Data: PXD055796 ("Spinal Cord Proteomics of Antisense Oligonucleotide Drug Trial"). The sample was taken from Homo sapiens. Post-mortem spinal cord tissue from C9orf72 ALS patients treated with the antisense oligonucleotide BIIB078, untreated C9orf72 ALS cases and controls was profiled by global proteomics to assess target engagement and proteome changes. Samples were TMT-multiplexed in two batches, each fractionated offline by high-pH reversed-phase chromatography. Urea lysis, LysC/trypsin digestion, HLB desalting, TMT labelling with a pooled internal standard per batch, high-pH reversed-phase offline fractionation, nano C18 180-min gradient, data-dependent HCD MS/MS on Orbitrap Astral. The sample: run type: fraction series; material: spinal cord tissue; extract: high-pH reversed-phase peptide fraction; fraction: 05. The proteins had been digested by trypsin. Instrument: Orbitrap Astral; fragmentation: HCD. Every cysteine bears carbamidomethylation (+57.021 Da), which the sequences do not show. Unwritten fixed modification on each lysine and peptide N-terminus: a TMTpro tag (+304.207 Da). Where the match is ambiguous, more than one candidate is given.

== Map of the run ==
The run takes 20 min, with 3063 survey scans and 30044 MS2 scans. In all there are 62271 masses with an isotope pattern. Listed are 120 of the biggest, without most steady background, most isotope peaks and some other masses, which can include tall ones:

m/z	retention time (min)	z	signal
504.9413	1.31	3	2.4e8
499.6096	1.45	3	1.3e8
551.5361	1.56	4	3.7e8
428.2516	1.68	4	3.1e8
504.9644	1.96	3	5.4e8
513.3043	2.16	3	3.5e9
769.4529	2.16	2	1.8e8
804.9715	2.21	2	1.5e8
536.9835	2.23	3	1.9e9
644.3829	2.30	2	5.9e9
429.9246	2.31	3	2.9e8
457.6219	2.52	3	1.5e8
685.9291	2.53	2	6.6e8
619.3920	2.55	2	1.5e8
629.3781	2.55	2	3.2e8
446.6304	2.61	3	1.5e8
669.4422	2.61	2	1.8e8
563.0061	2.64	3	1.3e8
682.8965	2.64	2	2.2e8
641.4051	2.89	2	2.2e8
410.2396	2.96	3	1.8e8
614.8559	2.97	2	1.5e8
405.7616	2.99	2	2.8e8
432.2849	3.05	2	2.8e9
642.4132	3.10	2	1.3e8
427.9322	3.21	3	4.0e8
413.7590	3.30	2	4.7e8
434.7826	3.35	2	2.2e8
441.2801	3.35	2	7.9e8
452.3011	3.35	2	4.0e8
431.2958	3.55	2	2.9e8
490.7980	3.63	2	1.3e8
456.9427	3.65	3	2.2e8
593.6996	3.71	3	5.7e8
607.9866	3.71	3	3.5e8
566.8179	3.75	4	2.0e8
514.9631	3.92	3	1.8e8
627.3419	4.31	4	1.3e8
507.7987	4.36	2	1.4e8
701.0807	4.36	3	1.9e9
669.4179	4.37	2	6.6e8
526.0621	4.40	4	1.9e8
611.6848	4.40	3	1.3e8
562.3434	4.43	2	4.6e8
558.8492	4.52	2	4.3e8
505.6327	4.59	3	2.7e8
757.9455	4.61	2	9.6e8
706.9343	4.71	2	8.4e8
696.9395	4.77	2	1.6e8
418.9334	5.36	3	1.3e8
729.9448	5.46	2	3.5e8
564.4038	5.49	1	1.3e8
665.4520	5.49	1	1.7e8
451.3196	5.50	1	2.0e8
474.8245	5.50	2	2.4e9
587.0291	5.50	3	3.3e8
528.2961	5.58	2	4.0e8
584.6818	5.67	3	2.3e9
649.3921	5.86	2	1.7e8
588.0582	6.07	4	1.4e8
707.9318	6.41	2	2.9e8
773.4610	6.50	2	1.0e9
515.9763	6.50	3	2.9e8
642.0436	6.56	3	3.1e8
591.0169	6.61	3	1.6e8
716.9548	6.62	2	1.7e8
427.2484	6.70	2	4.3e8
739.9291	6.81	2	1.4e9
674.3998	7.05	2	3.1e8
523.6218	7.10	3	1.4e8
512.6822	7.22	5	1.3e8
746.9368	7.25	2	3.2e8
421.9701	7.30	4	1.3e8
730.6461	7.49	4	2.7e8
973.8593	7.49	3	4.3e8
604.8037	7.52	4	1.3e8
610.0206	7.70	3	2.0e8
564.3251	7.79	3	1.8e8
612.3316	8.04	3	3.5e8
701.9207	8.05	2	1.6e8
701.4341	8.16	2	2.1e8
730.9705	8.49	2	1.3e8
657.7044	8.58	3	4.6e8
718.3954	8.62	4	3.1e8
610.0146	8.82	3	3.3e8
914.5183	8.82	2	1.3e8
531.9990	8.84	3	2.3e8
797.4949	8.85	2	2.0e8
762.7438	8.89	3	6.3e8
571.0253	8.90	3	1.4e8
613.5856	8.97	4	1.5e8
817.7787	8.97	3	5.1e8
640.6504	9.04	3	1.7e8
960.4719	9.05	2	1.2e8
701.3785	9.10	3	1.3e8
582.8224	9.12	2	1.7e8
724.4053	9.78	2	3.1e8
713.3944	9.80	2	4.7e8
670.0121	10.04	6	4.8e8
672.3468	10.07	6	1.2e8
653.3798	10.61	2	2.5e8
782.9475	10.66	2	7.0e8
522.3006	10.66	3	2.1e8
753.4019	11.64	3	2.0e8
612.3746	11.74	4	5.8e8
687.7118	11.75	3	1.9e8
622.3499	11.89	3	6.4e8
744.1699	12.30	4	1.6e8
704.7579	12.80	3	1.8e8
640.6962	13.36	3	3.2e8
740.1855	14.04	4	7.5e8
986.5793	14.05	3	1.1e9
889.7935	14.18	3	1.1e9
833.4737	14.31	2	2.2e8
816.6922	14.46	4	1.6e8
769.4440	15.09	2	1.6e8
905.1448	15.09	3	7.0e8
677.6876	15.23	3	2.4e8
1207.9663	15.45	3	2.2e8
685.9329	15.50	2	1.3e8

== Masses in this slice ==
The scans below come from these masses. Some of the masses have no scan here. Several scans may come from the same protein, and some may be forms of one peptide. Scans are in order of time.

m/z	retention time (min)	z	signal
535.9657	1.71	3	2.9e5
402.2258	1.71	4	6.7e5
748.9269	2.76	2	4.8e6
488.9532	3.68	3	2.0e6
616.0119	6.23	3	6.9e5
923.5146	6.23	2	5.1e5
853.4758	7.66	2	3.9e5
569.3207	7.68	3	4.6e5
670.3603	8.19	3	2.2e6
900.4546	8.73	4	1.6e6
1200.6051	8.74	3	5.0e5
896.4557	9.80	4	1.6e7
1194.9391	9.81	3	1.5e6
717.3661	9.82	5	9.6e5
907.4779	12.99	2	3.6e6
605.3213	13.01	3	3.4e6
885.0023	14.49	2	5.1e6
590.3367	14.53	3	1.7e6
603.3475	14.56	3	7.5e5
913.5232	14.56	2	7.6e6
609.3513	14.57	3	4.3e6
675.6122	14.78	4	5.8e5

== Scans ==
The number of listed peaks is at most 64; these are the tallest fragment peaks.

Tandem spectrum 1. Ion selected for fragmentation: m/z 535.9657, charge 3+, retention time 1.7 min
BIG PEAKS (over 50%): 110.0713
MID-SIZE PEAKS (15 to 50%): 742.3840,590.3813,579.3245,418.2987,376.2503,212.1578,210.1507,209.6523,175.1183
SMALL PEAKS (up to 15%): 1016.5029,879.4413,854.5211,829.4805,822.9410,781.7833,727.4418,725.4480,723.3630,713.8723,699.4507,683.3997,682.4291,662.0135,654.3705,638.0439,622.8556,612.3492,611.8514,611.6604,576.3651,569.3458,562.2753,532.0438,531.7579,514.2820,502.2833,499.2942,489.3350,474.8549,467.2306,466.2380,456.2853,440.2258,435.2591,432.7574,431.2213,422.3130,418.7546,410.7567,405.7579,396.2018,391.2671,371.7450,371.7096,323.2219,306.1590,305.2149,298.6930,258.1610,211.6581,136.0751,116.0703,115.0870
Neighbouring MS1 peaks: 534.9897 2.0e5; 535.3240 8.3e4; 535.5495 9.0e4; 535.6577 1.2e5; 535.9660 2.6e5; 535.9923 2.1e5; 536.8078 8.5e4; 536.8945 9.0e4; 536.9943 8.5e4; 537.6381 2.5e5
Putative IDs:
1. LATHHYLYQR: 99%
Source protein: Metal transporter CNNM3 (CNNM3, Q8NE01)
Interpreted peaks: imm(H) 110.0713; imm(Y) 136.0751; y(1) 175.1183; cleaved tag 305.2149; b(1) 418.2987; b(5) 2+ 432.7574; y(6) 2+ 440.2258; y(3) 466.2380; b(2) 489.3350; b(6) 2+ 514.2820; y(4) 579.3245; b(3) 590.3813; b(4) 727.4418; y(5) 742.3840; y(6) 879.4413; y(7) 1016.5029

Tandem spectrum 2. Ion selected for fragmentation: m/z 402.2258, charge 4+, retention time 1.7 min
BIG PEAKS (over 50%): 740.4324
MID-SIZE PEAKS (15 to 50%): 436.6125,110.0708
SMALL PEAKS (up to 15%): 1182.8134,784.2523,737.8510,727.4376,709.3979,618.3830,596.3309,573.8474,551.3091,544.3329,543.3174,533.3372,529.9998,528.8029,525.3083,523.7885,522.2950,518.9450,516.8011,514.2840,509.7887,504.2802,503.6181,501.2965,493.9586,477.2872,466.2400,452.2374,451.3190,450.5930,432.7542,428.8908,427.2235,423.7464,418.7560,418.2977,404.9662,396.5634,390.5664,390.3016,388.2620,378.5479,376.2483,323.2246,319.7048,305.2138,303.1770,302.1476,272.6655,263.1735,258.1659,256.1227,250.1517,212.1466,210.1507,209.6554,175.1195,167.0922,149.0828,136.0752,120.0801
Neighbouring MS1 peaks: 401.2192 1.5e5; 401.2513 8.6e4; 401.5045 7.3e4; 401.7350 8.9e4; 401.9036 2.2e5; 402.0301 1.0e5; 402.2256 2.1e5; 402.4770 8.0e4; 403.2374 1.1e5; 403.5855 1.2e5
Same neutral mass as scan 1, at another charge and at about the same time. Shared peaks include that scan's b(1), b(4), b(5) 2+, b(6) 2+, y(1) and y(3).
Putative IDs:
1. LATHHYLYQR: 99%
Source protein: Metal transporter CNNM3 (CNNM3, Q8NE01)
Interpreted peaks: imm(H) 110.0708; imm(Y) 136.0752; y(1) 175.1195; y(2) 303.1770; cleaved tag 305.2138; a(1) 390.3016; b(1) 418.2977; b(5)-H2O 2+ 423.7464; b(5) 2+ 432.7542; y(3) 466.2400; b(6) 2+ 514.2840; b(4) 727.4376

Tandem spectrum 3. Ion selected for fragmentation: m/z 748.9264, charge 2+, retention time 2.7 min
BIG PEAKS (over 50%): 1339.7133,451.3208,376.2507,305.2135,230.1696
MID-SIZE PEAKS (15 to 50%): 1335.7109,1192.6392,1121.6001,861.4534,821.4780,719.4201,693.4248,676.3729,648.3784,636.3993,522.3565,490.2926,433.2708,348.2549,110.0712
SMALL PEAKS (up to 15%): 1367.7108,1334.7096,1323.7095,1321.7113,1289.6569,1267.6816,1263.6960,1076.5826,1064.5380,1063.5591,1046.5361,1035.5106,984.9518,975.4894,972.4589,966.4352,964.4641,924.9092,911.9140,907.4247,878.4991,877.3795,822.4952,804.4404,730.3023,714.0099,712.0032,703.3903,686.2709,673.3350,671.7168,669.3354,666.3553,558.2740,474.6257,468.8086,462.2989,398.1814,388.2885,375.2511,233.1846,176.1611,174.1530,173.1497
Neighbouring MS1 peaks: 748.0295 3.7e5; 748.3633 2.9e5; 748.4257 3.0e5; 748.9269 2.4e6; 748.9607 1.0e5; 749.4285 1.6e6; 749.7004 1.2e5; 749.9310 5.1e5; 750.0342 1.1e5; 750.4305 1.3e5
Putative IDs:
1. AGGWAGGNAK: 99%
Source protein: Dihydropteridine reductase (QDPR, P09417)
Interpreted peaks: cleaved tag 305.2135; a(1) 348.2549; b(1) 376.2507; b(2) 433.2708; y(1) 451.3208; a(3) 462.2989; b(3) 490.2926; y(2) 522.3565; y(3) 636.3993; a(4) 648.3784; b(4) 676.3729; y(4) 693.4248; b(6) 804.4404; y(6) 821.4780; b(7) 861.4534; b(8) 975.4894; b(9) 1046.5361; y(9) 1121.6001

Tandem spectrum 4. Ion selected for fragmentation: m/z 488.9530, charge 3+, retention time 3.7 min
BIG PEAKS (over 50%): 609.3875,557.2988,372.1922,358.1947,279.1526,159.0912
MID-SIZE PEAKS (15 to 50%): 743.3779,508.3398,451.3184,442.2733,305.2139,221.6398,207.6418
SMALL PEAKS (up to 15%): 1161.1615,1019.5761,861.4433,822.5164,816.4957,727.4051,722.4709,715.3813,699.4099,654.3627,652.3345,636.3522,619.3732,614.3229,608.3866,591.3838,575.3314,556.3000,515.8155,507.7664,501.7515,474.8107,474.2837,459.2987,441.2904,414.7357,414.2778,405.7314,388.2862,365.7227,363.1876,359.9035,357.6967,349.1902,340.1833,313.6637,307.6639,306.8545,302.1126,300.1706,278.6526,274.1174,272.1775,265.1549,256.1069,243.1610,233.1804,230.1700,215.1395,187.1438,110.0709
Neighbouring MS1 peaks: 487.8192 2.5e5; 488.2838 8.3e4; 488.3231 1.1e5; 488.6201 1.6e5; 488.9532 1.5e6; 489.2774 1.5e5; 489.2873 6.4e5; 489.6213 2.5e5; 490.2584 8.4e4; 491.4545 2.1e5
Putative IDs:
1. HDWITGK: 99%
Source protein: Dihydropteridine reductase (QDPR, P09417)
Interpreted peaks: imm(H) 110.0709; imm(W) 159.0912; int. IT-CO 187.1438; int. IT 215.1395; b(1) 2+ 221.6398; int. DW-CO 274.1174; b(2) 2+ 279.1526; int. WI 300.1706; int. DW 302.1126; cleaved tag 305.2139; b(3)-H2O 2+ 363.1876; b(3) 2+ 372.1922; a(1) 414.2778; b(1) 442.2733; y(1) 451.3184; b(6) 2+ 507.7664; y(2) 508.3398; b(2) 557.2988; y(3) 609.3875; a(3) 715.3813; y(4) 722.4709; b(3) 743.3779

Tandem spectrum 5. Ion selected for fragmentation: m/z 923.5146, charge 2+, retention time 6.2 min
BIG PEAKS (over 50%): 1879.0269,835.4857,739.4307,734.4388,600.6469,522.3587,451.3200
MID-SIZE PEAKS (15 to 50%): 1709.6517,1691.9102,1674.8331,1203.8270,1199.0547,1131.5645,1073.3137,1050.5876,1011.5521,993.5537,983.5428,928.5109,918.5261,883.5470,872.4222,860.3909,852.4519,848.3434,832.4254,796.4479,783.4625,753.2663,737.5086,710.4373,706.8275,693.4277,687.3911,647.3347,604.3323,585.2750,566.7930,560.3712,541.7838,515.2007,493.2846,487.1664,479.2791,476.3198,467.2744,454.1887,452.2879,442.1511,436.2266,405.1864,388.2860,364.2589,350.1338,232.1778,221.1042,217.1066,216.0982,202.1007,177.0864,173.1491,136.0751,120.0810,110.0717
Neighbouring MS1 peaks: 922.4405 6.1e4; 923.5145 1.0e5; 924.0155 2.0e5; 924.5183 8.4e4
Putative IDs:
1. SSLFGGGTTPDAK: 99%
Source protein: Hypoxia up-regulated protein 1 (HYOU1, Q9Y4L1)
Interpreted peaks: imm(F) 120.0810; int. GGT 216.0982; y(1) 451.3200; b(2) 479.2791; y(2) 522.3587; y(4) 734.4388; b(4) 739.4307; b(5) 796.4479; y(5) 835.4857; y(6)-H2O 918.5261; a(8) 983.5428; y(7) 993.5537; b(8) 1011.5521; y(8) 1050.5876

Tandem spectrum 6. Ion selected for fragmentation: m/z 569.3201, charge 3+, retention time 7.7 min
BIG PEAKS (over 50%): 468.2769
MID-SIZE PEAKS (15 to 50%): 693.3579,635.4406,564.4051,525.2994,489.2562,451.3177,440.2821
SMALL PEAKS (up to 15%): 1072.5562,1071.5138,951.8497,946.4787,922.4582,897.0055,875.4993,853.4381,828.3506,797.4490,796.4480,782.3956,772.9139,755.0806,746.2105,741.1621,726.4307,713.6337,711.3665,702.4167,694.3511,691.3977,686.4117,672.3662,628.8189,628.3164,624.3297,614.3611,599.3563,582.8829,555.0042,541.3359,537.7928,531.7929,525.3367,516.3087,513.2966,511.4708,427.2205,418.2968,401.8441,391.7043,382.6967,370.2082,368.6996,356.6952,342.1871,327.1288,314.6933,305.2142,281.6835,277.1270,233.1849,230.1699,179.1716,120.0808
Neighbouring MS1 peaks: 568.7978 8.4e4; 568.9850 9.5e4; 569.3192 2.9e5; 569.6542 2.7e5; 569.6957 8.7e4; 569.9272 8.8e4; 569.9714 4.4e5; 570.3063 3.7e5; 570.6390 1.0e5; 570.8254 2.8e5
Putative IDs:
1. FGDSAASMAIK: 99%
Source protein: Hypoxia up-regulated protein 1 (HYOU1, Q9Y4L1)
Interpreted peaks: imm(F) 120.0808; cleaved tag 305.2142; y(1) 451.3177; y(2) 564.4051; b(3) 624.3297; y(3) 635.4406; b(4)-H2O 693.3579; b(4) 711.3665; b(5) 782.3956; b(6) 853.4381; b(7)-H2O 922.4582; b(8) 1071.5138

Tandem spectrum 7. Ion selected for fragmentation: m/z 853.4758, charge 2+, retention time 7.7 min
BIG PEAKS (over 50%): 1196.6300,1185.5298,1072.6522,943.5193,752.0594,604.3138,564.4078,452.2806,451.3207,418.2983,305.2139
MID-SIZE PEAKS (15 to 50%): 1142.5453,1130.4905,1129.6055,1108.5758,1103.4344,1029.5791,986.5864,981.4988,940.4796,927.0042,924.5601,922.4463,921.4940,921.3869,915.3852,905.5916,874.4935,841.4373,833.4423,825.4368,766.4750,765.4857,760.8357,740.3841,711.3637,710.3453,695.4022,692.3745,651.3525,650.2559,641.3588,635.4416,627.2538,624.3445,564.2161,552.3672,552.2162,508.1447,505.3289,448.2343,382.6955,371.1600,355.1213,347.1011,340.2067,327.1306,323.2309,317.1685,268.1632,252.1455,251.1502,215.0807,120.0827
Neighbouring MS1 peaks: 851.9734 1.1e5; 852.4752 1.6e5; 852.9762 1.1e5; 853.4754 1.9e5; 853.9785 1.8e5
The same neutral mass as scan 6, in a different charge state and at about the same time. Shared peaks include that scan's b(4), y(1), y(2) and y(3).
Putative IDs:
1. FGDSAASMAIK: 99%
Source protein: Hypoxia up-regulated protein 1 (HYOU1, Q9Y4L1)
Interpreted peaks: imm(F) 120.0827; cleaved tag 305.2139; y(1) 451.3207; b(1) 452.2806; y(2) 564.4078; y(3) 635.4416; b(4) 711.3637; y(4) 766.4750; b(7)-H2O 922.4463; y(6) 924.5601; b(7) 940.4796; b(9) 1142.5453

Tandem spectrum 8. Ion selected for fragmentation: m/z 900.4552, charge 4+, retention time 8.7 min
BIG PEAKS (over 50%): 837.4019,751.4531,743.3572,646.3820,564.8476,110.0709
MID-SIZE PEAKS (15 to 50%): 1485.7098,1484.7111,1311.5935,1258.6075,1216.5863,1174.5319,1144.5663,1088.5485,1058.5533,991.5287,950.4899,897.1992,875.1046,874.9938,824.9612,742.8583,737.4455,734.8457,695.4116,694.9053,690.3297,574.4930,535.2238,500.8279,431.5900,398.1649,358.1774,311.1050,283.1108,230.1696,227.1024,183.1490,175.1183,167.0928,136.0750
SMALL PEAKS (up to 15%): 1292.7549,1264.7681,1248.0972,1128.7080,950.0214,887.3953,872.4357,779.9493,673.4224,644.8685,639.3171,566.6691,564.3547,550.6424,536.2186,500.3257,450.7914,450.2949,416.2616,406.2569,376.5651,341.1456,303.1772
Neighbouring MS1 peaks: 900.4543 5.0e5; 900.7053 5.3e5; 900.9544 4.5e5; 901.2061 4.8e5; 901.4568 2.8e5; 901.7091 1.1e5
Putative IDs:
1. YKVEYPIM[+15.9949]YSTDPENGHIFNCIQR: 99%
Source protein: Glutathione S-transferase 3, mitochondrial (MGST3, O14880)
Interpreted peaks: imm(H) 110.0709; imm(Y) 136.0750; y(1) 175.1183; int. PE 227.1024; int. M[+15.9949]Y-CO 283.1108; y(2) 303.1772; int. M[+15.9949]Y 311.1050; int. PEN 341.1456; int. PIM[+15.9949] 358.1774; int. PENG 398.1649; y(3) 416.2616; b(2) 2+ 450.7914; b(3) 2+ 500.3257; int. PENGH 535.2238; b(4) 2+ 564.8476; b(5) 2+ 646.3820; y(5) 690.3297; b(6) 2+ 694.9053; b(6) 2+ iso1 695.4116; y(12) 2+ 742.8583; b(7) 2+ 751.4531; b(8) 2+ 824.9612; y(6) 837.4019; b(10) 2+ 950.0214; y(7) 950.4899; b(11)-H2O 2+ 991.5287; b(4) 1128.7080; y(9) 1144.5663; b(16)-NH3 2+ 1248.0972; y(10) 1258.6075; y(12) 1484.7111; y(12) iso1 1485.7098

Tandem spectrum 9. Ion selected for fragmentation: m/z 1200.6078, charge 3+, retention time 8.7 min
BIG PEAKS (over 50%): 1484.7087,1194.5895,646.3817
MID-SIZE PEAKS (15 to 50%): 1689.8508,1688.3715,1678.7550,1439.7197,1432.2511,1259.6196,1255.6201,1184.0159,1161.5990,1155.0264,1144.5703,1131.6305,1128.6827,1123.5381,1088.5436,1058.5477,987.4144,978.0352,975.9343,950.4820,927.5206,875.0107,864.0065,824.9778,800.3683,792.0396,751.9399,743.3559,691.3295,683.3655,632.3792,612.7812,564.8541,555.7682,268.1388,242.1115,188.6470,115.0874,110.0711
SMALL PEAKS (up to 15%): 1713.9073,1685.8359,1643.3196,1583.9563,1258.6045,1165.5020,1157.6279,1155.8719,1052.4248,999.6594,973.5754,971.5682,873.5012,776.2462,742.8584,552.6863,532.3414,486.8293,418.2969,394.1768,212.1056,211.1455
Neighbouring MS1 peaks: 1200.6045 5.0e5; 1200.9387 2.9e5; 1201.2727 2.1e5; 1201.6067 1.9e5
Putative IDs:
1. YKVEYPIM[+15.9949]YSTDPENGHIFNCIQR selected as M+1: 80%
2. YKVEYP[+15.9949]IMYSTDPENGHIFNCIQR selected as M+1: 5%
Same sequence; the site is what is uncertain.
Source protein: Glutathione S-transferase 3, mitochondrial (MGST3, O14880)
Interpreted peaks, assuming the first: imm(H) 110.0711; b(4) 2+ 564.8541; b(5) 2+ 646.3817; y(12) 2+ 742.8584; y(12) 2+ iso1 743.3559; y(13) 2+ 800.3683; b(8) 2+ 824.9778; y(7) 950.4820; y(16) 2+ 975.9343; b(3) 999.6594; b(4) 1128.6827; y(9) 1144.5703; parent-NH3 3+ 1194.5895; y(10) 1258.6045; y(12) 1484.7087

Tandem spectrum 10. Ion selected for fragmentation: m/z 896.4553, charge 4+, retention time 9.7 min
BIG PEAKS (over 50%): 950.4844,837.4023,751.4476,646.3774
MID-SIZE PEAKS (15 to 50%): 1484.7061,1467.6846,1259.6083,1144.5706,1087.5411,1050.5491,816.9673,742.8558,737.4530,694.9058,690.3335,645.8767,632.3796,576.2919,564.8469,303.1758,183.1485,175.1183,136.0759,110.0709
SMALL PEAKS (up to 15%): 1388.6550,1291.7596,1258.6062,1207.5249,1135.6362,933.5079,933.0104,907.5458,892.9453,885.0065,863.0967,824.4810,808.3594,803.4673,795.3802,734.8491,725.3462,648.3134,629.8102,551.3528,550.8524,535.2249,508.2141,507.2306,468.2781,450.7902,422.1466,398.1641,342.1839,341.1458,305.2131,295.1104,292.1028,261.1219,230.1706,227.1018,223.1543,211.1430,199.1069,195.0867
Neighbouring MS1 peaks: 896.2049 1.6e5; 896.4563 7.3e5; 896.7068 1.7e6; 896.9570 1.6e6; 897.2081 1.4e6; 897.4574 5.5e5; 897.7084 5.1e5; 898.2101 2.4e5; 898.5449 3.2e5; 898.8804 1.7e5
Against scan 8, the neutral mass is about 16.00 Da lighter. Recurring here: scan 8's y(2), y(5), y(6), y(7), y(9), y(10), y(12) and y(12) 2+. Moved by the same mass, divided by the ion's charge: scan 8's b(8) 2+ to 816.9673.
Putative IDs:
1. YKVEYPIMYSTDPENGHIFNCIQR: 99%
Source protein: Glutathione S-transferase 3, mitochondrial (MGST3, O14880)
Interpreted peaks: imm(H) 110.0709; imm(Y) 136.0759; y(1) 175.1183; int. PI-CO 183.1485; int. GH 195.0867; int. PE-CO 199.1069; int. PI 211.1430; int. PE 227.1018; int. YP 261.1219; int. MY 295.1104; y(2) 303.1758; cleaved tag 305.2131; int. PEN 341.1458; int. PIM 342.1839; int. PENG 398.1641; int. FNC 422.1466; b(2) 2+ 450.7902; b(1) 468.2781; int. PENGH 535.2249; b(4) 2+ 564.8469; y(4) 576.2919; y(10) 2+ 629.8102; b(5) 2+ 646.3774; int. PENGHI 648.3134; y(5) 690.3335; b(6) 2+ 694.9058; y(12) 2+ 742.8558; b(7) 2+ 751.4476; b(8) 2+ 816.9673; int. KVEY 824.4810; y(6) 837.4023; b(10)-H2O 2+ 933.0104; b(10)-NH3 2+ 933.5079; y(7) 950.4844; y(8) 1087.5411; y(9) 1144.5706; y(10) 1258.6062; b(5) 1291.7596; y(12)-NH3 1467.6846; y(12) 1484.7061

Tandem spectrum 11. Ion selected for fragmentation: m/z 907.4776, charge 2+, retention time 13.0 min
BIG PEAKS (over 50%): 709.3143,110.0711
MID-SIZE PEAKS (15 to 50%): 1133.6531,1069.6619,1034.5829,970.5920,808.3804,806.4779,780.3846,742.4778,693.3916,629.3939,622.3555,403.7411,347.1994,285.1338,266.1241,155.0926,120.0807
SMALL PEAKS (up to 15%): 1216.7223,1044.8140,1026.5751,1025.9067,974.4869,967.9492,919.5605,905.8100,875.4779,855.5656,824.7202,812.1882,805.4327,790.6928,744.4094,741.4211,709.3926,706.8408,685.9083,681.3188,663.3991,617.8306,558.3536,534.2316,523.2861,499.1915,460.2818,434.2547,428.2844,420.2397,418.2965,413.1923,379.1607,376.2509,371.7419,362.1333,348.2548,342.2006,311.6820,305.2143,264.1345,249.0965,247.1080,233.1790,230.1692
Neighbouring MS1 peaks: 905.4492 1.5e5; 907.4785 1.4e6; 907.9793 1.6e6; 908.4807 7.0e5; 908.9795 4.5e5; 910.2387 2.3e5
Putative IDs:
1. AM[+15.9949]VALIDVFHQYS: 99%
Source protein: Protein S100-B (S100B, P04271)
Interpreted peaks: imm(H) 110.0711; imm(F) 120.0807; cleaved tag 305.2143; int. LID 342.2006; a(1) 348.2548; b(1) 376.2509; y(3)-H2O 379.1607; int. FHQ 413.1923; b(2) 523.2861; y(4) 534.2316; b(3)-CH4SO 558.3536; b(3) 622.3555; b(4)-CH4SO 629.3939; b(4) 693.3916; b(10) 2+ 709.3926; b(5)-CH4SO 742.4778; b(5) 806.4779; b(6)-CH4SO 855.5656; parent-CH4SO 2+ 875.4779; b(6) 919.5605; b(7)-CH4SO 970.5920; b(7) 1034.5829; b(8)-CH4SO 1069.6619; b(8) 1133.6531; b(9)-CH4SO 1216.7223

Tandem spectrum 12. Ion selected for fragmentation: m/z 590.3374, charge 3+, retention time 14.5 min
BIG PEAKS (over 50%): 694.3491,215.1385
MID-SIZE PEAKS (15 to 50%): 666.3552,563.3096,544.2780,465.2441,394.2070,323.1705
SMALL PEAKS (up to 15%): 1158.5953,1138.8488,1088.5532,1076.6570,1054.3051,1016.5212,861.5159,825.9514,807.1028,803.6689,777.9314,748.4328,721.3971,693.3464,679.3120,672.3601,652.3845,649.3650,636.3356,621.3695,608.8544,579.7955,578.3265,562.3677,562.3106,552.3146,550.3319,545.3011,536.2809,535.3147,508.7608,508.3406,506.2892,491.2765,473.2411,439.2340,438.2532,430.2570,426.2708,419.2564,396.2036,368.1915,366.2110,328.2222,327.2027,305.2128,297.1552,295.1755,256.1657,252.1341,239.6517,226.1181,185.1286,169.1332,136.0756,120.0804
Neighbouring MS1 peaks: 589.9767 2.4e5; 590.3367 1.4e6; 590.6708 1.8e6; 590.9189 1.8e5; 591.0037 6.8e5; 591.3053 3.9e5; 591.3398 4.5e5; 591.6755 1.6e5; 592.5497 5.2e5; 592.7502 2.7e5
Putative IDs:
1. NSGMPPGAAAIAVLPV: 99%
Source protein: Dihydropteridine reductase (QDPR, P09417)
Interpreted peaks: int. AI 185.1286; y(2) 215.1385; int. PGA 226.1181; int. PPG 252.1341; int. AAI 256.1657; int. PGAA 297.1552; cleaved tag 305.2128; int. PPGA 323.1705; int. AAAI 327.2027; y(3) 328.2222; int. PGAAA 368.1915; int. PPGAA 394.2070; b(1) 419.2564; int. PPGAAA 465.2441; b(2) 506.2892; a(3) 535.3147; b(3)-H2O 545.3011; b(3) 563.3096; a(4) 666.3552; b(4) 694.3491; b(8) 1016.5212; b(10) 1158.5953

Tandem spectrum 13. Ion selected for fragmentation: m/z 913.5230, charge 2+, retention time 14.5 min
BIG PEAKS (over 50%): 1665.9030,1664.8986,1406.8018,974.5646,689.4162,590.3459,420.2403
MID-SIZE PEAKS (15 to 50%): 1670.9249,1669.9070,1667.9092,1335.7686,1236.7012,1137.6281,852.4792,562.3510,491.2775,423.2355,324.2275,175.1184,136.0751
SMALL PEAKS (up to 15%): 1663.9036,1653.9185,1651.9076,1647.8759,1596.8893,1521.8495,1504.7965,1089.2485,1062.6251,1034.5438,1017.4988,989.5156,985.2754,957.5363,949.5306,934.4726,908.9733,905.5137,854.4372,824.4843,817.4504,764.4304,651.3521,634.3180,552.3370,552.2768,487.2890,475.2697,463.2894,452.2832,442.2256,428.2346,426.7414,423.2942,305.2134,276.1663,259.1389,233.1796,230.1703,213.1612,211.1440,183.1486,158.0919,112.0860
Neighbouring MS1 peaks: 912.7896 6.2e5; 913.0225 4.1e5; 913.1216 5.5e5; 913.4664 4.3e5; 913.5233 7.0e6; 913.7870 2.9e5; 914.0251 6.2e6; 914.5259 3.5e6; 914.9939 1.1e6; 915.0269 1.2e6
Putative IDs:
1. DAVVYPILVEFTR: 99%
Source protein: Hypoxia up-regulated protein 1 (HYOU1, Q9Y4L1)
Interpreted peaks: imm(R-NH3) 112.0860; imm(Y) 136.0751; y(1)-NH3 158.0919; y(1) 175.1184; int. PI-CO 183.1486; int. PI 211.1440; int. LV 213.1612; y(2)-NH3 259.1389; y(2) 276.1663; cleaved tag 305.2134; int. PIL 324.2275; b(1) 420.2403; y(3) 423.2355; int. PILV 423.2942; int. YPIL 487.2890; b(2) 491.2775; y(4) 552.2768; int. PILVE 552.3370; a(3) 562.3510; b(3) 590.3459; y(5)-NH3 634.3180; y(5) 651.3521; b(4) 689.4162; y(6) 764.4304; a(5) 824.4843; b(5) 852.4792; b(6) 949.5306; y(8)-NH3 957.5363; y(8) 974.5646; b(7) 1062.6251; y(9) 1137.6281; y(10) 1236.7012; y(11) 1335.7686; y(12) 1406.8018

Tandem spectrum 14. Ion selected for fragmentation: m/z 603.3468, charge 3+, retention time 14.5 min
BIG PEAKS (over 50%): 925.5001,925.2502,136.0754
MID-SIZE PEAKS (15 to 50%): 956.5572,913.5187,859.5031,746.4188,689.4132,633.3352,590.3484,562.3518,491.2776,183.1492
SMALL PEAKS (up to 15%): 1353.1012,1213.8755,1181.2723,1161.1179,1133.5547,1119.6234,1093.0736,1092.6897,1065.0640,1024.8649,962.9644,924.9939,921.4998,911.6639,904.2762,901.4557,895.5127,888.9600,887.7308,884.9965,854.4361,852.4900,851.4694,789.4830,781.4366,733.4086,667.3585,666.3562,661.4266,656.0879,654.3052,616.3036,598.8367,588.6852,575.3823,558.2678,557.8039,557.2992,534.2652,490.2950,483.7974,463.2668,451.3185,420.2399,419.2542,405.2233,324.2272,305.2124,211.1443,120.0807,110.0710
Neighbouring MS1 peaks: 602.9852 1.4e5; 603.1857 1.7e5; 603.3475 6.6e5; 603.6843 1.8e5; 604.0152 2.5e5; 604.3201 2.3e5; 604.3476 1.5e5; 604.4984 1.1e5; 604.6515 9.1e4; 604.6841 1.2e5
Relative to scan 13, this peptide measures about 18.01 Da lighter. The peaks in common include scan 13's b(1), b(2), b(3), b(4) and b(5). Moved by the same mass: that scan's y(3) to 405.2233, y(4) to 534.2652, y(5) to 633.3352, y(6) to 746.4188, y(8) to 956.5572.
Putative IDs:
1. DAVVYPILVEFT[-18.0106]R: 85%
Source protein: Hypoxia up-regulated protein 1 (HYOU1, Q9Y4L1)
Interpreted peaks: imm(F) 120.0807; imm(Y) 136.0754; cleaved tag 305.2124; int. PIL 324.2272; y(3) 405.2233; b(1) 420.2399; b(2) 491.2776; y(4) 534.2652; a(3) 562.3518; b(3) 590.3484; y(5)-NH3 616.3036; y(5) 633.3352; b(4) 689.4132; y(6) 746.4188; b(5) 852.4900; y(7) 859.5031; y(8) 956.5572; y(9) 1119.6234

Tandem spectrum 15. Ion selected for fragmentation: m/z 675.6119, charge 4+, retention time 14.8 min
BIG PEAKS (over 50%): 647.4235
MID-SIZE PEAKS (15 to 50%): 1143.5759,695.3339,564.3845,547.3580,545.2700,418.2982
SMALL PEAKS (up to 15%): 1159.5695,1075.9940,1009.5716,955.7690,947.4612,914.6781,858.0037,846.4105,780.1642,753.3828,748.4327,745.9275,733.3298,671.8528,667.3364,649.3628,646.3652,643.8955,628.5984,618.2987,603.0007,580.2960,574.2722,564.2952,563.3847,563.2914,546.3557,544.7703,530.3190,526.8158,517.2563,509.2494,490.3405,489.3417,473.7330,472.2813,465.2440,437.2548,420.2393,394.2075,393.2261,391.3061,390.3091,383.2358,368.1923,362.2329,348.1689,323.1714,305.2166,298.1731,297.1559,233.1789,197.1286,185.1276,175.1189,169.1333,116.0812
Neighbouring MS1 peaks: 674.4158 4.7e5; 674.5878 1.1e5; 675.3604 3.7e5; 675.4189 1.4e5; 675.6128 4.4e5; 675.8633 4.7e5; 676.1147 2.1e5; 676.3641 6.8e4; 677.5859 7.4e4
Putative IDs:
1. N[+0.9840]SGMPPGAAAIAVLPVTLDTPMNR selected as M+1: 80%
Source protein: Dihydropteridine reductase (QDPR, P09417), if the peptide is right
Interpreted peaks: y(1) 175.1189; int. PGAA 297.1559; int. PVT 298.1731; cleaved tag 305.2166; int. PPGA 323.1714; int. PGAAA 368.1923; int. PPGAA 394.2075; b(1) 420.2393; int. PPGAAA 465.2440; y(4) 517.2563; y(10)-H2O 2+ 563.2914; b(3) 564.2952; y(5) 618.2987; a(4) 667.3364; b(4) 695.3339; y(6) 733.3298; y(7) 846.4105; y(8) 947.4612; y(10) 1143.5759; b(10) 1159.5695

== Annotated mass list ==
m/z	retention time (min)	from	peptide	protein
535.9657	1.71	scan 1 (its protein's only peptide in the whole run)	LATHHYLYQR	CNNM3 (rests on one peptide)
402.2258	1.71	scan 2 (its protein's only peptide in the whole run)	LATHHYLYQR	CNNM3 (rests on one peptide)
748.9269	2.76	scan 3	AGGWAGGNAK	QDPR
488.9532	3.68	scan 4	HDWITGK	QDPR
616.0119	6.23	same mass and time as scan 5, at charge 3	SSLFGGGTTPDAK	HYOU1
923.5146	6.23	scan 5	SSLFGGGTTPDAK	HYOU1
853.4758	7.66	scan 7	FGDSAASMAIK	HYOU1
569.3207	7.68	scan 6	FGDSAASMAIK	HYOU1
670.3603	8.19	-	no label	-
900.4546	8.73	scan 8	YKVEYPIM[+15.9949]YSTDPENGHIFNCIQR	MGST3
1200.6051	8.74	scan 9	YKVEYPIM[+15.9949]YSTDPENGHIFNCIQR selected as M+1 (site uncertain)	MGST3
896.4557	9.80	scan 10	YKVEYPIMYSTDPENGHIFNCIQR	MGST3
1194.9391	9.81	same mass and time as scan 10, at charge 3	YKVEYPIMYSTDPENGHIFNCIQR	MGST3
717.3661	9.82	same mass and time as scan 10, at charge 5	YKVEYPIMYSTDPENGHIFNCIQR	MGST3
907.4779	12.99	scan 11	AM[+15.9949]VALIDVFHQYS	S100B
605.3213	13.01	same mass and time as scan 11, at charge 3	AM[+15.9949]VALIDVFHQYS	S100B
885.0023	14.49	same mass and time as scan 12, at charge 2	NSGMPPGAAAIAVLPV	QDPR
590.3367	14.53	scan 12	NSGMPPGAAAIAVLPV	QDPR
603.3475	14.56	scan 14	DAVVYPILVEFT[-18.0106]R	HYOU1
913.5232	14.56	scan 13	DAVVYPILVEFTR	HYOU1
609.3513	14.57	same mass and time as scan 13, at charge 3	DAVVYPILVEFTR	HYOU1
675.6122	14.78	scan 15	N[+0.9840]SGMPPGAAAIAVLPVTLDTPMNR selected as M+1 (uncertain)	QDPR, if the peptide is right

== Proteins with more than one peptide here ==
- Scans 3, 4 and 12: 3 peptides of Dihydropteridine reductase (QDPR, P09417). These scans cover residues 87-96, 168-183 and 213-219 of its 244 residues. Scan 15 may belong here too.
- Scans 5, 6, 7, 13 and 14: 3 peptides of Hypoxia up-regulated protein 1 (HYOU1, Q9Y4L1). These scans cover residues 81-91, 439-451 and 582-594 of its 999 residues.